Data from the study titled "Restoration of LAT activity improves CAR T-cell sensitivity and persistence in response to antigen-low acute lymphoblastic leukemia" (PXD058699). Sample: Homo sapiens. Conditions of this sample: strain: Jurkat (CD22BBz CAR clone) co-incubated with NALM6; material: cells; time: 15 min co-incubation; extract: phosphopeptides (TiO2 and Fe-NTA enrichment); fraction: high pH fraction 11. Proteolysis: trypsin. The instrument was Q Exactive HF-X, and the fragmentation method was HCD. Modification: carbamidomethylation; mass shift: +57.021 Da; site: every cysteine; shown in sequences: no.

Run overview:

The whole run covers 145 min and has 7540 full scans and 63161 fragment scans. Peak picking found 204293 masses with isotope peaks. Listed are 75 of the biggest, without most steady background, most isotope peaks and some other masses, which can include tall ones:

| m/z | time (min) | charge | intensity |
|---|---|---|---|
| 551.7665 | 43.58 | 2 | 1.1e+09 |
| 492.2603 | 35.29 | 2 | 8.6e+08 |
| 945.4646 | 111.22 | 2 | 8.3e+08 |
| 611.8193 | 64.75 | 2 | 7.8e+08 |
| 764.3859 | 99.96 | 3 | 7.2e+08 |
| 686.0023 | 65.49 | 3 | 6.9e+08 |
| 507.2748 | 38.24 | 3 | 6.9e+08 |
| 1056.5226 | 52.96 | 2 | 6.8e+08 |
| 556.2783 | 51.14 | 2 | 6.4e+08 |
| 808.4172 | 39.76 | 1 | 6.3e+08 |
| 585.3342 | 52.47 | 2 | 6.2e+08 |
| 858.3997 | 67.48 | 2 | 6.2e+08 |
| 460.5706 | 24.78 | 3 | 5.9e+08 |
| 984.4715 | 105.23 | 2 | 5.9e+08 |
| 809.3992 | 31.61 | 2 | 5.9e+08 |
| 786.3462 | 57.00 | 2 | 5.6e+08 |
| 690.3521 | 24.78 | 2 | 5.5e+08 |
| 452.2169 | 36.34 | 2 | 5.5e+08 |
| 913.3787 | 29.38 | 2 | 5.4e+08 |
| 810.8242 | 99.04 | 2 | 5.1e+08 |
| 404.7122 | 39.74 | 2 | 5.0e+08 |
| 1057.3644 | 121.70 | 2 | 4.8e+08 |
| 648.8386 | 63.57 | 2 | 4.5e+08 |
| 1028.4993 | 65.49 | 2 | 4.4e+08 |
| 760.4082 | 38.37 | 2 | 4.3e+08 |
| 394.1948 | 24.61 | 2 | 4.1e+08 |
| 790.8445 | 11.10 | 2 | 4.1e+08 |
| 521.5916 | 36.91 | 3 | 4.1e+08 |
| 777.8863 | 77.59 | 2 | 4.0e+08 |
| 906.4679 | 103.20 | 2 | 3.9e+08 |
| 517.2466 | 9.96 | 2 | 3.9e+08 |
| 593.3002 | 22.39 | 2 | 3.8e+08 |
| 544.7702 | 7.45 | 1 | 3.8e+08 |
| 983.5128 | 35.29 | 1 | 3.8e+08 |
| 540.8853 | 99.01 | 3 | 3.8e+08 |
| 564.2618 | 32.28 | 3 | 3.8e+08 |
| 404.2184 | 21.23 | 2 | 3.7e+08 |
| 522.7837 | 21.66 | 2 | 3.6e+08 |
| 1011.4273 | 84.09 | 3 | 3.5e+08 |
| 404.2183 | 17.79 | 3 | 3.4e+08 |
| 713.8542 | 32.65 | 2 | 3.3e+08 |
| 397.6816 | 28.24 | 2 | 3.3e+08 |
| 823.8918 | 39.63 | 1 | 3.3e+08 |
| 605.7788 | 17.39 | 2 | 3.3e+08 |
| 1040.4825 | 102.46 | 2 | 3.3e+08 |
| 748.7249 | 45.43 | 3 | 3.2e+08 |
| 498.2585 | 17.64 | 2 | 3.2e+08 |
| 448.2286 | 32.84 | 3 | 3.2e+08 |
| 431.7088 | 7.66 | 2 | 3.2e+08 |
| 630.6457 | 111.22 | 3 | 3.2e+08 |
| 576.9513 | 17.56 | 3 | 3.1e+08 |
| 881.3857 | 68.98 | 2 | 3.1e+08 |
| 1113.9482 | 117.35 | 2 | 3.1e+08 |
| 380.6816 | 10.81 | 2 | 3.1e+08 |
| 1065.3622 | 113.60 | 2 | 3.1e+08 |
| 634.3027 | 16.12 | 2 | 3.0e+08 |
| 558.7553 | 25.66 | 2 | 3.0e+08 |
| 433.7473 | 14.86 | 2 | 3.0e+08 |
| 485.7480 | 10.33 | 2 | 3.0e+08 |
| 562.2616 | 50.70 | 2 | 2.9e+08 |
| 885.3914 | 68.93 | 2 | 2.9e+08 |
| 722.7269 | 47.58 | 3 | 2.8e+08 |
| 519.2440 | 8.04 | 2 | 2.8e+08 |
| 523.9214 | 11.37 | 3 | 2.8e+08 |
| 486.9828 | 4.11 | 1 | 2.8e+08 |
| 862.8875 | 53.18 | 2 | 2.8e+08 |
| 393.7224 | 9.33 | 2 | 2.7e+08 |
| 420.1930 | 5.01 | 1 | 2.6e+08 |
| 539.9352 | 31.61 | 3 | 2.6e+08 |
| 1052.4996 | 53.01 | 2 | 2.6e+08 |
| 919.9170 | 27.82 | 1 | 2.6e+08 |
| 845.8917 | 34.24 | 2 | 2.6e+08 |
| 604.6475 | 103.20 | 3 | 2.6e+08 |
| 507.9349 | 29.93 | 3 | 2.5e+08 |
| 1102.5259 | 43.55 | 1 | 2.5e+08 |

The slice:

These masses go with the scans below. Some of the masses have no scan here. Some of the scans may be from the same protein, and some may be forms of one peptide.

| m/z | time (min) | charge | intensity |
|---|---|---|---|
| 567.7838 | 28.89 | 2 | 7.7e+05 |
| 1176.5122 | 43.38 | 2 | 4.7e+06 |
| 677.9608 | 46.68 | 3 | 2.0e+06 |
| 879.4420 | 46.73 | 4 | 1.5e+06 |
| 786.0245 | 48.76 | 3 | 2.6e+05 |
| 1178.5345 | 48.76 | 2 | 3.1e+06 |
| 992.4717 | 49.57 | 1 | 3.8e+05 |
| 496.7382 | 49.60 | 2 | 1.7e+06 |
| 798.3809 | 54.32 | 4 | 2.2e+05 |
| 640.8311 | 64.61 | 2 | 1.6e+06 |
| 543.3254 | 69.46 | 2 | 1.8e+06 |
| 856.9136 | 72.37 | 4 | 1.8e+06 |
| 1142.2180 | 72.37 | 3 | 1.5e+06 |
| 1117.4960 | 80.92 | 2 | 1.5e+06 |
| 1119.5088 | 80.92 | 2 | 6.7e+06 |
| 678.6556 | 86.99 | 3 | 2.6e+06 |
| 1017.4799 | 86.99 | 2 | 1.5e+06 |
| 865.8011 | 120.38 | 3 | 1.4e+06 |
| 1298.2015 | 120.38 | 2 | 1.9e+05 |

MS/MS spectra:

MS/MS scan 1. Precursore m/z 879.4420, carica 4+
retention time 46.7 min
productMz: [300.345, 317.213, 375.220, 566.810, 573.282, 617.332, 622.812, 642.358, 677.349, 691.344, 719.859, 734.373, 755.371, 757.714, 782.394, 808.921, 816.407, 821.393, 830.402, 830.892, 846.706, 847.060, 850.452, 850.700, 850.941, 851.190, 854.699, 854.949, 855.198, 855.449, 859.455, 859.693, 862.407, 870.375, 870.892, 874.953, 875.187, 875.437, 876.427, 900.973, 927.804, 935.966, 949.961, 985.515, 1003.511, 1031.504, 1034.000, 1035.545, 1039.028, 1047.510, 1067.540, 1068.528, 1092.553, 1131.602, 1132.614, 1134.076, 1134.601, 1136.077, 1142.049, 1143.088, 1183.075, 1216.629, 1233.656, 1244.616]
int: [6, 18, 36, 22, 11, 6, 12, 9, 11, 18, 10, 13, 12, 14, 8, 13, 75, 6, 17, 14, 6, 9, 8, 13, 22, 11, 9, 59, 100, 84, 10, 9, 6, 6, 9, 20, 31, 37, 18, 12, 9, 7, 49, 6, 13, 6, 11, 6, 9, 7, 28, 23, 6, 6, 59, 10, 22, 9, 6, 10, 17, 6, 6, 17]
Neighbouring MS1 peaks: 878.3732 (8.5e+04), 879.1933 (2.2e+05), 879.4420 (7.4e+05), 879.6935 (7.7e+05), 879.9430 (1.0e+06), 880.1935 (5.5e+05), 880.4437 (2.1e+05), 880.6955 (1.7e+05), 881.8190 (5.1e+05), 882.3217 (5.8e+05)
Peaks accounted for:
375.220  y3 +GHR(+6)
816.407  y8
1035.545  y10 +SK(+4)
1132.614  y11 +P
566.810  y11^2
1233.656  y12 +T
617.332  y12^2
808.921  y16^2
1003.511  y21^2
1039.028  y22^2 +A
1067.540  y23^2 +G
1136.077  y24^2 +H
757.714  y24^3
927.804  y29^3
734.373  b5
1031.504  b8 +PAE
573.282  b9^2 +N
1244.616  b10 +V
622.812  b10^2
691.344  b11^2 +H
719.859  b12^2 +G
755.371  b13^2 +A
876.427  b17^2
949.961  b18^2 +F
1034.000  b20^2 +PA
1047.510  b31^3
1216.629  y12-NH3
642.358  b11-H3PO4^2
900.973  b18-H3PO4^2
1068.528  b21-H2O^2
1092.553  b22-H3PO4^2
1143.088  b23-H3PO4^2
1183.075  b23-H2O^2
854.949  precursor-H3PO4^4
874.953  precursor-H2O^4
875.187  precursor-NH3^4
317.213  internal PSK(+4)
855.198  precursor-H3PO4^4 M+1
855.449  precursor-H3PO4^4 M+2
875.437  precursor-NH3^4 M+1
Ranked matches: {"R(+6)R(+6)S(ph)LEPAENVHGAGGGAFPASQTPSK(+4)PASADGHR(+6)": "probable"}
From: Proto-oncogene tyrosine-protein kinase Src (SRC, P12931)

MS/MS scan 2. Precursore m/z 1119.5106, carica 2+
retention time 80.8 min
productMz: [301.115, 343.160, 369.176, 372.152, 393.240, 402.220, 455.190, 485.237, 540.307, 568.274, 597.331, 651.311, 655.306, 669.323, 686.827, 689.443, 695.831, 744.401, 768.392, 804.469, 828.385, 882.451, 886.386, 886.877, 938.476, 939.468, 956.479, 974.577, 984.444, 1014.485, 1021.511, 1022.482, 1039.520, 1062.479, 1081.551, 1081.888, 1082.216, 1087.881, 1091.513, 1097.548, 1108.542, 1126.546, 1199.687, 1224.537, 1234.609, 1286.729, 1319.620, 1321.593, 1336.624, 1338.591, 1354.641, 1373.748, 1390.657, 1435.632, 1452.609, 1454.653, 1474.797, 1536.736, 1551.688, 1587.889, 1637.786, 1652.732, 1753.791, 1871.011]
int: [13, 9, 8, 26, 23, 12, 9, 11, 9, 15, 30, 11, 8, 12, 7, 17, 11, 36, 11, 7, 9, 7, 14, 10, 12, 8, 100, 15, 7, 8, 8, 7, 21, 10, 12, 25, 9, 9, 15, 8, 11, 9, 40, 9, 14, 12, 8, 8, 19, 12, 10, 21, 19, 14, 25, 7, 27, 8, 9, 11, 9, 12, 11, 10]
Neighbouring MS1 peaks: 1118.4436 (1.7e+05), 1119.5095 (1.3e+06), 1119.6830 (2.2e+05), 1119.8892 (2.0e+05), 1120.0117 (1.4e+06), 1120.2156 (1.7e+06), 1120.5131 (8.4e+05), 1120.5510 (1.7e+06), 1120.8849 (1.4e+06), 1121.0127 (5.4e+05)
Peaks accounted for:
393.240  y4
540.307  y5 +F
597.331  y6 +G
744.401  y7 +F
956.479  y9 +PD
1224.537  y11 +ST(ph)
1338.591  y12 +N
1452.609  y13 +N
1551.688  y14 +V
1652.732  y15 +T
1753.791  y16 +T
343.160  b4
485.237  b6 +AA
1014.485  b11
938.476  y9-H2O
939.468  y9-NH3
1039.520  y10-H3PO4
1126.546  y11-H3PO4
1354.641  y13-H3PO4
568.274  b7-H2O
669.323  b8-H2O
768.392  b9-H2O
301.115  internal GGDA
Ranked matches: {"IGGDAATTVNNST(ph)PDFGFGGQK(+4)": "probable", "IGGDAATTVNNS(ph)TPDFGFGGQK(+4)": "unlikely"}
From: Far upstream element-binding protein 2 (KHSRP, Q92945)

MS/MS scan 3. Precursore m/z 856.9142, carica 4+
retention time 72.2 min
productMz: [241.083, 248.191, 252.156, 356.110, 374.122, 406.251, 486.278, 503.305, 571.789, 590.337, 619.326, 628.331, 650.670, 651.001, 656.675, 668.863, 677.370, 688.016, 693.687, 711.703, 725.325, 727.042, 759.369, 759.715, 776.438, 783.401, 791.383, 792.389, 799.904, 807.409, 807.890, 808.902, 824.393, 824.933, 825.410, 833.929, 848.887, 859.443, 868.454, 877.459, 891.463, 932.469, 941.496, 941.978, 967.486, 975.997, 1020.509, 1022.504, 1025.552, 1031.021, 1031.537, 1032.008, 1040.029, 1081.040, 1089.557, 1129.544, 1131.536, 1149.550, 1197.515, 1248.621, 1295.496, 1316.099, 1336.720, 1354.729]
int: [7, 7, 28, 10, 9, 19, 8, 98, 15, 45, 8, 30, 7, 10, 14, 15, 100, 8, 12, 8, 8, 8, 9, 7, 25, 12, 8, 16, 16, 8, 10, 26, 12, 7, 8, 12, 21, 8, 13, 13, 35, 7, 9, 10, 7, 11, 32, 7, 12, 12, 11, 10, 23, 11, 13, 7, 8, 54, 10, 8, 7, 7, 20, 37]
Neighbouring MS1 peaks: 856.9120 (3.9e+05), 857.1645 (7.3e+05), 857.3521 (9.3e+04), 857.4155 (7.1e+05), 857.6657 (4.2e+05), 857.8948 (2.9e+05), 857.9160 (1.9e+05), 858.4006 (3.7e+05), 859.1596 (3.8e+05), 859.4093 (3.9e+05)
Peaks accounted for:
406.251  y3 +PQR(+6)
503.305  y4 +P
252.156  y4^2
590.337  y5 +S
677.370  y6 +S
776.438  y7 +V
891.463  y8 +D
1020.509  y9 +E
1149.550  y10 +E
1248.621  y11 +V
571.789  b10^2
628.331  b11^2 +L
1354.729  b12 +V
877.459  b16^2
759.369  b20^3
486.278  y4-NH3
1131.536  y10-H2O
619.326  b11-H2O^2
1336.720  b12-H2O
668.863  b12-H2O^2
824.933  b15-H2O^2
868.454  b16-H2O^2
975.997  b18-H3PO4^2
1040.029  b19-H3PO4^2
1089.557  b20-H3PO4^2
1129.544  b20-H2O^2
1316.099  b23-H2O^2
356.110  internal EED-H2O
374.122  internal EED
Ranked matches: {"EPGR(+6)PTPTYHLVPNTSQS(ph)QVEEDVSSPPQR(+6)": "unlikely", "EPGR(+6)PTPTYHLVPNTS(ph)QSQVEEDVSSPPQR(+6)": "unlikely", "EPGR(+6)PTPTYHLVPNT(ph)SQSQVEEDVSSPPQR(+6)": "unlikely", "EPGR(+6)PT(ph)PTYHLVPNTSQSQVEEDVSSPPQR(+6)": "unlikely"}
From: Y+L amino acid transporter 2 (SLC7A6, Q92536)

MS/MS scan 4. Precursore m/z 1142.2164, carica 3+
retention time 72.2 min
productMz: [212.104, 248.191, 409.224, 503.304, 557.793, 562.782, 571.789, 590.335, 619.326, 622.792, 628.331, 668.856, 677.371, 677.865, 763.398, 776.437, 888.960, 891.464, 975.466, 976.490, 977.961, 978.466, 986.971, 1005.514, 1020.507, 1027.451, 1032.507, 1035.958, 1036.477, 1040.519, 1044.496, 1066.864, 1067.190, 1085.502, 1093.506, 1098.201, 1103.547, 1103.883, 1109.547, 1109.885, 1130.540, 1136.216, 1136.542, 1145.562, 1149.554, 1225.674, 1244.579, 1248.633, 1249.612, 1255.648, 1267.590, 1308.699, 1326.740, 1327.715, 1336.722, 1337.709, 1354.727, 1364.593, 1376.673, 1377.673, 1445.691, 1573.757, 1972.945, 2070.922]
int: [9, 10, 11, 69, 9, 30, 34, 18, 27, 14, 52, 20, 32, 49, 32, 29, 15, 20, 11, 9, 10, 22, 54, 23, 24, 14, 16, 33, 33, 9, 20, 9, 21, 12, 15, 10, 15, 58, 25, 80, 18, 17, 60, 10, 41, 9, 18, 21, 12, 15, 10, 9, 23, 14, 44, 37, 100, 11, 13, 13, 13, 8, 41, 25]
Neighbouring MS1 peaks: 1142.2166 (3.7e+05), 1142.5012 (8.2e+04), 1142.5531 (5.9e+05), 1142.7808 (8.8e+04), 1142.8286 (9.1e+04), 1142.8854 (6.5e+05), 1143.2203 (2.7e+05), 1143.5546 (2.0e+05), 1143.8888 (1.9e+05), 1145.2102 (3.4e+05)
Peaks accounted for:
503.304  y4
590.335  y5 +S
677.371  y6 +S
776.437  y7 +V
891.464  y8 +D
1020.507  y9 +E
1149.554  y10 +E
1248.633  y11 +V
1376.673  y12 +Q
2070.922  y18
1035.958  y18^2
1085.502  y19^2 +V
1005.514  b9
571.789  b10^2 +H
1255.648  b11 +L
628.331  b11^2
1354.727  b12 +V
677.865  b12^2
1267.590  b22^2
1445.691  y13-H3PO4
1573.757  y14-H3PO4
1972.945  y18-H3PO4
986.971  y18-H3PO4^2
1027.451  y18-NH3^2
562.782  b10-H2O^2
619.326  b11-H2O^2
1336.722  b12-H2O
1337.709  b12-NH3
668.856  b12-H2O^2
1109.547  precursor-H3PO4^3
1136.216  precursor-H2O^3
1136.542  precursor-NH3^3
212.104  internal PN
1109.885  precursor-H3PO4^3 M+1
1377.673  y12 M+1
Ranked matches: {"EPGR(+6)PTPTYHLVPNTSQS(ph)QVEEDVSSPPQR(+6)": "likely", "EPGR(+6)PTPTYHLVPNTS(ph)QSQVEEDVSSPPQR(+6)": "unlikely"}
From: Y+L amino acid transporter 2 (SLC7A6, Q92536)

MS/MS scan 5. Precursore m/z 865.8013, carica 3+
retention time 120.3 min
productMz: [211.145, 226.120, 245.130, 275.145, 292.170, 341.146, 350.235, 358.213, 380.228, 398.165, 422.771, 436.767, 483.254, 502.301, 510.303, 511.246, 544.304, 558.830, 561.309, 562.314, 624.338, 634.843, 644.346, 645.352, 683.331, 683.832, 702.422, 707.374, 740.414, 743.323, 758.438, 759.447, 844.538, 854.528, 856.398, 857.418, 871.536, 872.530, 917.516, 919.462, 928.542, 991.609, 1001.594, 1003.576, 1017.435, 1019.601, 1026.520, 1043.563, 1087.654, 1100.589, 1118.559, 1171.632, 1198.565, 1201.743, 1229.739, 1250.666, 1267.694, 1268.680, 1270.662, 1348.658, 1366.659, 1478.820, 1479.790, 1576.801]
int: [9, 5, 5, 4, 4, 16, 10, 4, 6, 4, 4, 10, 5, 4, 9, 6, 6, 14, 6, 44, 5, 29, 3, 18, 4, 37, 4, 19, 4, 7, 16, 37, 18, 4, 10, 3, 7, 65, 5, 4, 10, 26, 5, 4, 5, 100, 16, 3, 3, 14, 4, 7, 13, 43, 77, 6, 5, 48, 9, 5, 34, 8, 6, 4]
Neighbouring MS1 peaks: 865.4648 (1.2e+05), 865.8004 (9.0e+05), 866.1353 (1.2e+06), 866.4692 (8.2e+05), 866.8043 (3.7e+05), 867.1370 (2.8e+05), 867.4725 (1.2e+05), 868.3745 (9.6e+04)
Peaks accounted for:
350.235  y3 +AQK(+4)
562.314  y5 +PD
743.323  y6 +T(ph)
1026.520  y9 +GLL
1198.565  y11 +GD
1366.659  y13 +PA
683.832  y13^2
1576.801  y15 +PL
292.170  b2 +ER(+6)
702.422  b6
759.447  b7 +G
380.228  b7^2
872.530  b8 +I
436.767  b8^2
1019.601  b9 +F
510.303  b9^2
558.830  b10^2 +P
1229.739  b11 +L
544.304  y5-H2O
645.352  y6-H3PO4
758.438  y7-H3PO4
928.542  y9-H3PO4
1043.563  y10-H3PO4
1100.589  y11-H3PO4
1171.632  y12-H3PO4
1268.680  y13-H3PO4
1348.658  y13-H2O
634.843  y13-H3PO4^2
1478.820  y15-H3PO4
275.145  b2-NH3
854.528  b8-H2O
1001.594  b9-H2O
844.538  a8
991.609  a9
1201.743  a11
211.145  internal PI
226.120  internal PAG
245.130  internal FP
341.146  internal PAGD
358.213  internal IFP
398.165  internal PAGDG
Ranked matches: {"ER(+6)PISLGIFPLPAGDGLLT(ph)PDAQK(+4)": "confident"}
From: C-Jun-amino-terminal kinase-interacting protein 4 (SPAG9, O60271)

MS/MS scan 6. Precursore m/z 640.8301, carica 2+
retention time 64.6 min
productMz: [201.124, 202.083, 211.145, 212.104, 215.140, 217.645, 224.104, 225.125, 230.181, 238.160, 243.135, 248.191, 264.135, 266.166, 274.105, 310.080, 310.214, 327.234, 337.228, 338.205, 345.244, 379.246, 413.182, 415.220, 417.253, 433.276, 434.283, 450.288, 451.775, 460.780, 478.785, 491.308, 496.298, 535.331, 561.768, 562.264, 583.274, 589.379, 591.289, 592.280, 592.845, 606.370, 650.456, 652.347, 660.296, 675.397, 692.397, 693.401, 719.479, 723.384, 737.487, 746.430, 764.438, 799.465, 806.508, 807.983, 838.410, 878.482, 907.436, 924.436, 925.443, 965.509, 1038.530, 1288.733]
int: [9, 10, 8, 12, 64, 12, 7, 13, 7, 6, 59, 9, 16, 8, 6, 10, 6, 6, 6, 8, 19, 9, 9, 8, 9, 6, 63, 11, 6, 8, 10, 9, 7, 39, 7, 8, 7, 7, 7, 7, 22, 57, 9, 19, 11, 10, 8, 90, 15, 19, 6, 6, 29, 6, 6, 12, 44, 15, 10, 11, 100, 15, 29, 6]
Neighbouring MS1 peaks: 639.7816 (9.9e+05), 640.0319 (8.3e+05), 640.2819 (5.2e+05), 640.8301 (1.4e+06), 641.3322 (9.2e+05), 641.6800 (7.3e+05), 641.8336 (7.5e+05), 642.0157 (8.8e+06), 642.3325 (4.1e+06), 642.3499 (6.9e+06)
Peaks accounted for: none made
Ranked matches: no reliable match

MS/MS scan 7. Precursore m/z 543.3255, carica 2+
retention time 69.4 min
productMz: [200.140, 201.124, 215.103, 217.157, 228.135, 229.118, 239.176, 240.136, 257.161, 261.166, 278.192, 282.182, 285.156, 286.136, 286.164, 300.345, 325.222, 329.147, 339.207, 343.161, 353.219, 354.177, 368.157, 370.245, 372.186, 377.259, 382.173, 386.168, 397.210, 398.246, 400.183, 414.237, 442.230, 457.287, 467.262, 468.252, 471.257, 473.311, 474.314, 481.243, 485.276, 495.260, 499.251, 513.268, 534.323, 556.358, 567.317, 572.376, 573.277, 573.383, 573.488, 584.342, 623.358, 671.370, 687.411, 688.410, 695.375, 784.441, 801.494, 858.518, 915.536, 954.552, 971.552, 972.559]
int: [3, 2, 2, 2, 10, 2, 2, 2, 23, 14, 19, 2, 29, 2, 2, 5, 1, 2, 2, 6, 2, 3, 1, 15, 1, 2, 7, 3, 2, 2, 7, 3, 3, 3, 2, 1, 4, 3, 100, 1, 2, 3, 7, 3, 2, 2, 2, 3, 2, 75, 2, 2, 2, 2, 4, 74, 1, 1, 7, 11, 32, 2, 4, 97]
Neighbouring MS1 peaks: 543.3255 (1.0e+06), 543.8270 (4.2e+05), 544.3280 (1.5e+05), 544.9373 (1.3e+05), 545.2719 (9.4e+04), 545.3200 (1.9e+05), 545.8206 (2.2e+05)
Peaks accounted for:
278.192  y2 +PR(+6)
377.259  y3 +V
474.314  y4 +P
573.383  y5 +V
688.410  y6 +D
801.494  y7 +I
858.518  y8 +G
915.536  y9 +G
972.559  y10 +G
228.135  b3 +IGG
285.156  b4 +G
513.268  b6 +ID
261.166  y2-NH3
457.287  y4-NH3
556.358  y5-NH3
954.552  y10-H2O
495.260  b6-H2O
200.140  a3
257.161  a4
485.276  a6
534.323  precursor-H2O^2
201.124  internal ID-CO
215.103  internal DV
229.118  internal ID
343.161  internal GGID
Ranked matches: {"IGGGIDVPVPR(+6)": "confident"}
From: Far upstream element-binding protein 2 (KHSRP, Q92945)

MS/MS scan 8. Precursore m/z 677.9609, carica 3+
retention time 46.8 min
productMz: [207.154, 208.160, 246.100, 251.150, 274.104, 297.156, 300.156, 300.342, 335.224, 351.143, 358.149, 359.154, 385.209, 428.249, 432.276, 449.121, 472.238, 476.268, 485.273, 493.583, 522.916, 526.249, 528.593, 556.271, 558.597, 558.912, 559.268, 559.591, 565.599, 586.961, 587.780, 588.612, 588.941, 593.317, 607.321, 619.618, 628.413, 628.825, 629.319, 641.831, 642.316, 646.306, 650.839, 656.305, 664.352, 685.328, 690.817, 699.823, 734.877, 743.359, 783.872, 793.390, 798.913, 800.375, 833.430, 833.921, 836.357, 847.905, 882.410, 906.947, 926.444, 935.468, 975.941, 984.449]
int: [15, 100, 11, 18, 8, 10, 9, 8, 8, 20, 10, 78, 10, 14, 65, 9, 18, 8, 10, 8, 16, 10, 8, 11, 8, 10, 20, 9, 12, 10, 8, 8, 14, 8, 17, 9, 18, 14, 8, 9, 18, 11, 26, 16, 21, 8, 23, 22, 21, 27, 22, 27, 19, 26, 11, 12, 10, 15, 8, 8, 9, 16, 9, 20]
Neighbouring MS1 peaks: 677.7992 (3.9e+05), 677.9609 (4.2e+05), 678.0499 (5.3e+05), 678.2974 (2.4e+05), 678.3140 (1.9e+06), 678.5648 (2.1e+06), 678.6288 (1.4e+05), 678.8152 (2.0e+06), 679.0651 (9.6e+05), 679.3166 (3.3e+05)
Peaks accounted for:
476.268  y4
664.352  y6 +ST
793.390  y7 +E
251.150  b2 +LH
Ranked matches: {"LHQLS(ph)GS(ph)DQLESTAHSR(+6)": "possible"}
From: C-Jun-amino-terminal kinase-interacting protein 4 (SPAG9, O60271), if the peptide is right

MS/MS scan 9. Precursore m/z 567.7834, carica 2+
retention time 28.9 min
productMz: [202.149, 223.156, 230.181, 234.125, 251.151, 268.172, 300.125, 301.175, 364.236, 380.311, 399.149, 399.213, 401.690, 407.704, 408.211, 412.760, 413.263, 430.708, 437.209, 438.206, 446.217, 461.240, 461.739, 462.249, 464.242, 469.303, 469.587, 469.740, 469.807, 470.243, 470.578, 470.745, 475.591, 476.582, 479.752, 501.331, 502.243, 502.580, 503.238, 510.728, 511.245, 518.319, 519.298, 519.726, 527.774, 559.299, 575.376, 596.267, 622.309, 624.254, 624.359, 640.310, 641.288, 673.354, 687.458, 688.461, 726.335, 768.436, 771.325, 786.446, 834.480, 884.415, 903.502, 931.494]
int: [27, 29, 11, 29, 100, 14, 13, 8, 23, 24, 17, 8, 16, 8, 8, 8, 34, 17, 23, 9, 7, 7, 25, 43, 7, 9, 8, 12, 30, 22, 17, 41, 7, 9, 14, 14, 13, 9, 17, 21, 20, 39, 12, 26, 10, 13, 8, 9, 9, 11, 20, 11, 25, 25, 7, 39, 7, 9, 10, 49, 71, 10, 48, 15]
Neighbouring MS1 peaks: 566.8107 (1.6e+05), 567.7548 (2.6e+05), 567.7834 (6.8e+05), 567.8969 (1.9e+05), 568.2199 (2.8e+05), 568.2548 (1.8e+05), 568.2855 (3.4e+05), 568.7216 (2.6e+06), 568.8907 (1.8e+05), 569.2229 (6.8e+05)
Peaks accounted for:
380.311  y3 +PK(+4)K(+4)
771.325  y6 +GS(ph)S(ph)
884.415  y7 +L
511.245  y8^2 +H
251.151  b2 +IH
364.236  b3 +L
673.354  y6-H3PO4
786.446  y7-H3PO4
462.249  y8-H3PO4^2
502.243  y8-H2O^2
223.156  a2
Ranked matches: {"IHLGS(ph)S(ph)PK(+4)K(+4)": "confident"}
From: Kinetochore-associated protein DSN1 homolog (DSN1, Q9H410)

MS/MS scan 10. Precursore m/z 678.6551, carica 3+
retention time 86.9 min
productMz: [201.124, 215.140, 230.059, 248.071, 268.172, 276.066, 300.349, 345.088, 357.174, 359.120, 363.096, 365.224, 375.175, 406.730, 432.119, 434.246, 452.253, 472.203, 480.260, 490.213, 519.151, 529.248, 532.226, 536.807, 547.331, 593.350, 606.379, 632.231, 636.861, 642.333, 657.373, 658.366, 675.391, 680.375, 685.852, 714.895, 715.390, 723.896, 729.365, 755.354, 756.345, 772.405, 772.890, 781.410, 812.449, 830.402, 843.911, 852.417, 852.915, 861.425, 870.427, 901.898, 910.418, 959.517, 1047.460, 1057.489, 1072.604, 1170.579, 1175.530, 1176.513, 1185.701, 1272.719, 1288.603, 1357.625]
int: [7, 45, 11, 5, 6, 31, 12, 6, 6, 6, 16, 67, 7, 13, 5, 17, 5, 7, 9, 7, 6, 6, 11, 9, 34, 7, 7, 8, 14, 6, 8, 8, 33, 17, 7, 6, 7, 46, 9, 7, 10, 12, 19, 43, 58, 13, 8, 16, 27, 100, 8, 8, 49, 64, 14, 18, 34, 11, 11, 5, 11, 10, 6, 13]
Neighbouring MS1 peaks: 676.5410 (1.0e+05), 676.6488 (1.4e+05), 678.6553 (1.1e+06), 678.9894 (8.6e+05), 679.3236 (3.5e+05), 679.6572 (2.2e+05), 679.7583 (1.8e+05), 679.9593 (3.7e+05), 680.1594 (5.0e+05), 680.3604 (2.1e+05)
Peaks accounted for:
268.172  y2 +SR(+6)
365.224  y3 +P
532.226  y4 +S(ph)
910.418  y7 +HQI
1057.489  y8 +F
529.248  y8^2
1170.579  y9 +L
642.333  y10^2 +L
685.852  y11^2 +S
729.365  y12^2 +S
772.890  y13^2 +S
830.402  y14^2 +D
215.140  b2 +TL
375.175  b3 +C
434.246  y4-H3PO4
547.331  y5-H3PO4
675.391  y6-H3PO4
755.354  y6-H2O
756.345  y6-NH3
812.449  y7-H3PO4
406.730  y7-H3PO4^2
959.517  y8-H3PO4
480.260  y8-H3PO4^2
1072.604  y9-H3PO4
536.807  y9-H3PO4^2
1185.701  y10-H3PO4
593.350  y10-H3PO4^2
1272.719  y11-H3PO4
636.861  y11-H3PO4^2
680.375  y12-H3PO4^2
723.896  y13-H3PO4^2
781.410  y14-H3PO4^2
861.425  y15-H3PO4^2
901.898  y15-NH3^2
201.124  internal SL
248.071  internal CD-CO
276.066  internal CD
345.088  internal CDS-H2O
363.096  internal CDS
Ranked matches: {"TLCDSSSLLFHQIS(ph)PSR(+6)": "confident"}
From: Zinc finger protein 33A (ZNF33A, Q06730)

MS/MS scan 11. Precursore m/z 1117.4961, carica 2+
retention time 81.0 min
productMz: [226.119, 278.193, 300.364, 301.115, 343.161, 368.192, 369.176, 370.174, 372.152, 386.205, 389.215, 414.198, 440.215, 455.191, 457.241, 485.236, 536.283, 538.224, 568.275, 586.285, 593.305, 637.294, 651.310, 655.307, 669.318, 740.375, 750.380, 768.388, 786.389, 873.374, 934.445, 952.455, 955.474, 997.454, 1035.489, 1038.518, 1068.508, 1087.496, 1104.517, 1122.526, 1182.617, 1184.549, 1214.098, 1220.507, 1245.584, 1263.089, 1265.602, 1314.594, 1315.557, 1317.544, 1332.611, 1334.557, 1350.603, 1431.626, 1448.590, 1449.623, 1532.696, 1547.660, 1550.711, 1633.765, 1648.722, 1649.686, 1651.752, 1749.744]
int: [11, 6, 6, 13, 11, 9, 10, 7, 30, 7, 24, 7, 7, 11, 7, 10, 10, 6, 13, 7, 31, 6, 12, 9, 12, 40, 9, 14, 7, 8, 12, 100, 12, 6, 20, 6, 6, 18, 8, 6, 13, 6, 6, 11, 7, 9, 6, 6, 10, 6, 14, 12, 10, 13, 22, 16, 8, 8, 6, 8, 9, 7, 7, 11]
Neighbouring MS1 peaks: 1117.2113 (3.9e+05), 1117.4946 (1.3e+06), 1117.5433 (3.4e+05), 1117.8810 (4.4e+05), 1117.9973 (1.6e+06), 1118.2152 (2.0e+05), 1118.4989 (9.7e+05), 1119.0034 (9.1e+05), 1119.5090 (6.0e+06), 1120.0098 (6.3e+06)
Against scan 2, this peptide measures about 4.03 Da lighter. The peaks in common include scan 2's b4 and b6. Moved by the same mass: scan 2's y4 to 389.215, y5 to 536.283, y6 to 593.305, y7 to 740.375, y9 to 952.455.
Peaks accounted for:
389.215  y4
536.283  y5 +F
593.305  y6 +G
740.375  y7 +F
952.455  y9 +PD
1220.507  y11 +ST(ph)
1334.557  y12 +N
1448.590  y13 +N
1547.660  y14 +V
1648.722  y15 +T
1749.744  y16 +T
343.161  b4
414.198  b5 +A
485.236  b6 +A
586.285  b7 +T
786.389  b9 +TV
934.445  y9-H2O
1035.489  y10-H3PO4
1122.526  y11-H3PO4
1350.603  y13-H3PO4
1550.711  y15-H3PO4
1651.752  y16-H3PO4
568.275  b7-H2O
669.318  b8-H2O
768.388  b9-H2O
997.454  b11-NH3
1184.549  b13-H3PO4
386.205  a5
457.241  a6
1068.508  precursor-H3PO4^2
301.115  internal GGDA
Ranked matches: {"IGGDAATTVNNST(ph)PDFGFGGQK": "probable", "IGGDAATTVNNS(ph)TPDFGFGGQK": "unlikely"}
From: Far upstream element-binding protein 2 (KHSRP, Q92945)

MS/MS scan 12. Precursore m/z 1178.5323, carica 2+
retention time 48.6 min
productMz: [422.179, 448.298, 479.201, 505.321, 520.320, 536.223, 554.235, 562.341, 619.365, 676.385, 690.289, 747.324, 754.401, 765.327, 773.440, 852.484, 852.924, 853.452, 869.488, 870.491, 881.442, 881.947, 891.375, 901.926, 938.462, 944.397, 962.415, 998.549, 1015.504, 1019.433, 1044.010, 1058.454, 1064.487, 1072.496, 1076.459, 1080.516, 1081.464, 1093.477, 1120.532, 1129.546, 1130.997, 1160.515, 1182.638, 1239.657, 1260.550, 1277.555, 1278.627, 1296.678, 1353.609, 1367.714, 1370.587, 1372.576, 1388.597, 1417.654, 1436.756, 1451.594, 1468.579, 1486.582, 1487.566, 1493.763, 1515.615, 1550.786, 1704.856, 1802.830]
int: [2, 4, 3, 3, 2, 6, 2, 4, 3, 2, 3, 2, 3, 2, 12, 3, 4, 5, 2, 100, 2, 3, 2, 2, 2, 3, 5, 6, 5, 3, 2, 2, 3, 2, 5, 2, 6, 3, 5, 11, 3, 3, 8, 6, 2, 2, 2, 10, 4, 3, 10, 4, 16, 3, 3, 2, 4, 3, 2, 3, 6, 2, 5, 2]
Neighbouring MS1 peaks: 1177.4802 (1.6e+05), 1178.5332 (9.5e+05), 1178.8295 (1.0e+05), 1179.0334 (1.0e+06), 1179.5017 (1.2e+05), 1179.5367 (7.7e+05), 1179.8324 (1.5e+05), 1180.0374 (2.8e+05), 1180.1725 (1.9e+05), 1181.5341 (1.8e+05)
Peaks accounted for:
448.298  y4
505.321  y5 +G
562.341  y6 +G
619.365  y7 +G
676.385  y8 +G
773.440  y9 +P
870.491  y10 +P
998.549  y11 +Q
1182.638  y13 +PS
1239.657  y14 +G
1296.678  y15 +G
1367.714  y16 +A
1802.830  y21
901.926  y21^2
1064.487  y26^2
554.235  b9
765.327  b12 +PGG
1486.582  b20
1493.763  y18-H3PO4
1550.786  y19-H3PO4
1704.856  y21-H3PO4
852.924  y21-H3PO4^2
881.442  y22-H3PO4^2
938.462  y24-H3PO4^2
1015.504  y26-H3PO4^2
1044.010  y27-H3PO4^2
422.179  b7-H2O
479.201  b8-H2O
536.223  b9-H2O
690.289  b11-H2O
747.324  b12-H2O
891.375  b14-H3PO4
962.415  b15-H3PO4
1019.433  b16-H3PO4
1076.459  b17-H3PO4
1260.550  b19-H3PO4
1388.597  b20-H3PO4
1468.579  b20-H2O
1129.546  precursor-H3PO4^2
881.947  y22-H3PO4^2 M+1
Ranked matches: {"GGGGPGGGGPGGGS(ph)AGGPSQPPGGGGPGIR(+6)": "confident"}
From: Far upstream element-binding protein 2 (KHSRP, Q92945)

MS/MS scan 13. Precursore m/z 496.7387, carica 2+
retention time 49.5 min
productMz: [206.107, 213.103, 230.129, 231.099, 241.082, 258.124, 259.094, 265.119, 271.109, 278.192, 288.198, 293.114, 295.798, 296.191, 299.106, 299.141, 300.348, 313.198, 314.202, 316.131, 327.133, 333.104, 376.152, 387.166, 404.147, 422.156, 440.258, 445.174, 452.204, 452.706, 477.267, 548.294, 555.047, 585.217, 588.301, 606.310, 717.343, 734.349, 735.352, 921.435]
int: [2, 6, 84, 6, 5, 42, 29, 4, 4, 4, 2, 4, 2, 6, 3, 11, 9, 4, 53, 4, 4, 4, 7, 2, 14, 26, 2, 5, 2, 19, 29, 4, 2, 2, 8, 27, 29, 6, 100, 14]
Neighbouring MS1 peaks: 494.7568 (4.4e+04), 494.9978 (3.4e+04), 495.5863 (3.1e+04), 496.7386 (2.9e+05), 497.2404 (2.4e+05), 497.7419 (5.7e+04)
Peaks accounted for:
314.202  y2 +YK(+4)
477.267  y3 +Y
606.310  y4 +E
735.352  y5 +E
921.435  y6 +W
258.124  b2 +AW
387.166  b3 +E
296.191  y2-H2O
588.301  y4-H2O
717.343  y5-H2O
452.706  y6-NH3^2
230.129  a2
231.099  internal EE-CO
241.082  internal EE-H2O
259.094  internal EE
265.119  internal EY-CO
293.114  internal EY
299.141  internal YY-CO
316.131  internal WE
327.133  internal YY
404.147  internal EEY-H2O
422.156  internal EEY
445.174  internal WEE
585.217  internal EEYY
Ranked matches: {"AWEEYYK(+4)": "confident"}
From: Far upstream element-binding protein 2 (KHSRP, Q92945) (or a close relative)

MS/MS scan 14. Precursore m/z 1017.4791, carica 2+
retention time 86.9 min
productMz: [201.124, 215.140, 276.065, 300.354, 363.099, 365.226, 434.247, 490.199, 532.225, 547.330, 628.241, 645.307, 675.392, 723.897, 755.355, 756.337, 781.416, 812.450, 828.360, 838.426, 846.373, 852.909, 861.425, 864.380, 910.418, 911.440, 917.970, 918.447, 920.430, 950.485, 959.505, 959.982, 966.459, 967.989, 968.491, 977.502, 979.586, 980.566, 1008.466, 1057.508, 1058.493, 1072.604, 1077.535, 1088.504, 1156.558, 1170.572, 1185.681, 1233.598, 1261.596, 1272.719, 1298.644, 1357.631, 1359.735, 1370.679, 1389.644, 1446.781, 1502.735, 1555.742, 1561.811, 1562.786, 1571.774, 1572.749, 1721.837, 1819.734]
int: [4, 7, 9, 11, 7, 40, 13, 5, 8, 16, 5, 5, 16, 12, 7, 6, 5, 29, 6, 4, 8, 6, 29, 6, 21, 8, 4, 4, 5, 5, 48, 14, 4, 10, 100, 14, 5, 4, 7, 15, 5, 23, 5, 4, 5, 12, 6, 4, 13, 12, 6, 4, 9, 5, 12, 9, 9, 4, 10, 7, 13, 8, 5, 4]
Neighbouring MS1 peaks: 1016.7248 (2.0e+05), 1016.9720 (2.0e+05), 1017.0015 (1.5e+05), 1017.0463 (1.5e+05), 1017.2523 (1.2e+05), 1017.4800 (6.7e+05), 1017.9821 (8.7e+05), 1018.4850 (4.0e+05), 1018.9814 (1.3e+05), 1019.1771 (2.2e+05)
Same neutral mass as scan 10, in a different charge state and at about the same time. Shared peaks include that scan's b2, y3, y4, y7, y8 and y9.
Peaks accounted for:
365.226  y3 +PSR(+6)
532.225  y4 +S(ph)
645.307  y5 +I
910.418  y7 +HQ
1057.508  y8 +F
1170.572  y9 +L
1370.679  y11 +SL
215.140  b2 +TL
490.199  b4 +CD
864.380  b8
1261.596  b11 +LFH
1389.644  b12 +Q
1502.735  b13 +I
434.247  y4-H3PO4
547.330  y5-H3PO4
675.392  y6-H3PO4
755.355  y6-H2O
756.337  y6-NH3
812.450  y7-H3PO4
959.505  y8-H3PO4
1072.604  y9-H3PO4
1185.681  y10-H3PO4
1272.719  y11-H3PO4
1359.735  y12-H3PO4
1446.781  y13-H3PO4
723.897  y13-H3PO4^2
1561.811  y14-H3PO4
781.416  y14-H3PO4^2
1721.837  y15-H3PO4
861.425  y15-H3PO4^2
917.970  y16-H3PO4^2
846.373  b8-H2O
1571.774  b14-H3PO4
1233.598  a11
968.491  precursor-H3PO4^2
1008.466  precursor-H2O^2
201.124  internal SL
276.065  internal CD
363.099  internal CDS
Ranked matches: {"TLCDSSSLLFHQIS(ph)PSR(+6)": "confident"}
From: Zinc finger protein 33A (ZNF33A, Q06730)

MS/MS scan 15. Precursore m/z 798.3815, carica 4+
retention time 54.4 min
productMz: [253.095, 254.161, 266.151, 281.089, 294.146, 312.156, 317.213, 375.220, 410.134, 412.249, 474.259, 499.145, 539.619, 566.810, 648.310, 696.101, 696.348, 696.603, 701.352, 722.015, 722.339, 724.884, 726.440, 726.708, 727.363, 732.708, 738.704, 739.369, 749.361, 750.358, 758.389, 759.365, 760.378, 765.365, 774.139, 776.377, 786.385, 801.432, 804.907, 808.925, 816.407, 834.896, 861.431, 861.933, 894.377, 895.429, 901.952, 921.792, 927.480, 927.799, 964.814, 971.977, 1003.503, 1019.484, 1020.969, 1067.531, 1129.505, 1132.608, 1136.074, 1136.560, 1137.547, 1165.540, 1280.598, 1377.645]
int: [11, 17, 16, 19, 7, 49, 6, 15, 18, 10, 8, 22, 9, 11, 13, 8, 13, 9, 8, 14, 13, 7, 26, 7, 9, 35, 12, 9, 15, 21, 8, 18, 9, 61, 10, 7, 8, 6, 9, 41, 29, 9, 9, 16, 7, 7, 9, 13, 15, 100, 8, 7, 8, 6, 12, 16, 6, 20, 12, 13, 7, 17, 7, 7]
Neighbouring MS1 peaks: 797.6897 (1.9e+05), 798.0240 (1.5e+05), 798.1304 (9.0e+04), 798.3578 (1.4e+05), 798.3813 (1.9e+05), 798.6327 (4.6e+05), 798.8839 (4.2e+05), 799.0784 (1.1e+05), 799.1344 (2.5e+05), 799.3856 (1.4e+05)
Against scan 1, the neutral mass is about 324.24 Da lighter. Shared peaks include scan 1's y8, y11, y11^2, y16^2, y21^2, y23^2, y24^2 and y29^3. Shifted by that mass: that scan's b5 to 410.134 (b3 here).
Peaks accounted for:
375.220  y3 +GHR(+6)
648.310  y6 +SAD
816.407  y8 +PA
1132.608  y11 +PSK(+4)
566.810  y11^2
724.884  y14^2 +SQT
808.925  y16^2 +PA
539.619  y16^3
1003.503  y21^2
1067.531  y23^2 +GA
1136.074  y24^2 +H
895.429  y28^3
927.799  y29^3 +P
696.101  y29^4
281.089  b2 +S(ph)L
410.134  b3 +E
701.352  y7-H2O
312.156  b3-H3PO4
253.095  a2
317.213  internal PSK(+4)
696.348  y29^4 M+1
696.603  y29^4 M+2
Ranked matches: {"S(ph)LEPAENVHGAGGGAFPASQTPSK(+4)PASADGHR(+6)": "probable"}
From: Proto-oncogene tyrosine-protein kinase Src (SRC, P12931)

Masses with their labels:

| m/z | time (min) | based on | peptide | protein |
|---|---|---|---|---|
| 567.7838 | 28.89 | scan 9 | IHLGS(ph)S(ph)PK(+4)K(+4) | DSN1 |
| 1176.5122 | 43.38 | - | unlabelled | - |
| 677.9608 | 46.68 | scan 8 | LHQLS(ph)GS(ph)DQLESTAHSR(+6) (uncertain) | SPAG9, if the peptide is right |
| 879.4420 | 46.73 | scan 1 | R(+6)R(+6)S(ph)LEPAENVHGAGGGAFPASQTPSK(+4)PASADGHR(+6) | SRC |
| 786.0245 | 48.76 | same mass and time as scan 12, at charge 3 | GGGGPGGGGPGGGS(ph)AGGPSQPPGGGGPGIR(+6) | KHSRP |
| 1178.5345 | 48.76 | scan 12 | GGGGPGGGGPGGGS(ph)AGGPSQPPGGGGPGIR(+6) | KHSRP |
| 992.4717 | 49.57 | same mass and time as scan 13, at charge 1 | AWEEYYK(+4) | KHSRP (or a close relative) |
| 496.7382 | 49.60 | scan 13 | AWEEYYK(+4) | KHSRP (or a close relative) |
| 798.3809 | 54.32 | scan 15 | S(ph)LEPAENVHGAGGGAFPASQTPSK(+4)PASADGHR(+6) | SRC |
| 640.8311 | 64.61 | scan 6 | unlabelled | - |
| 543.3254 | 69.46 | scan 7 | IGGGIDVPVPR(+6) | KHSRP |
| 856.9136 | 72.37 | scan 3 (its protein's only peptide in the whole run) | EPGR(+6)PTPTYHLVPNTSQS(ph)QVEEDVSSPPQR(+6) (site uncertain) | SLC7A6 (rests on one peptide) |
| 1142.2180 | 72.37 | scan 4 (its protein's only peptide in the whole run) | EPGR(+6)PTPTYHLVPNTSQS(ph)QVEEDVSSPPQR(+6) (site uncertain) | SLC7A6 (rests on one peptide) |
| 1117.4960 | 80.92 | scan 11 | IGGDAATTVNNST(ph)PDFGFGGQK (site uncertain) | KHSRP |
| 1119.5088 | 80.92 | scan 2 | IGGDAATTVNNST(ph)PDFGFGGQK(+4) (site uncertain) | KHSRP |
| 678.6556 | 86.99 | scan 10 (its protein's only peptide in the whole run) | TLCDSSSLLFHQIS(ph)PSR(+6) | ZNF33A (rests on one peptide) |
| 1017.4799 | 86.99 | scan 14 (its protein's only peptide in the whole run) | TLCDSSSLLFHQIS(ph)PSR(+6) | ZNF33A (rests on one peptide) |
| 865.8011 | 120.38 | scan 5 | ER(+6)PISLGIFPLPAGDGLLT(ph)PDAQK(+4) | SPAG9 |
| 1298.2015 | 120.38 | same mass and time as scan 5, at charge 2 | ER(+6)PISLGIFPLPAGDGLLT(ph)PDAQK(+4) | SPAG9 |

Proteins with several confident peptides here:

- Scans 1 and 15: 2 peptides of Proto-oncogene tyrosine-protein kinase Src (SRC, P12931). These scans cover residues 15-48 of its 536 residues.
- Scans 2, 7, 11, 12 and 13: 4 peptides of Far upstream element-binding protein 2 (KHSRP, Q92945). These scans cover residues 41-70, 88-109, 321-331 and 621-627 of its 711 residues. 1 of the peptides could also come from a close relative.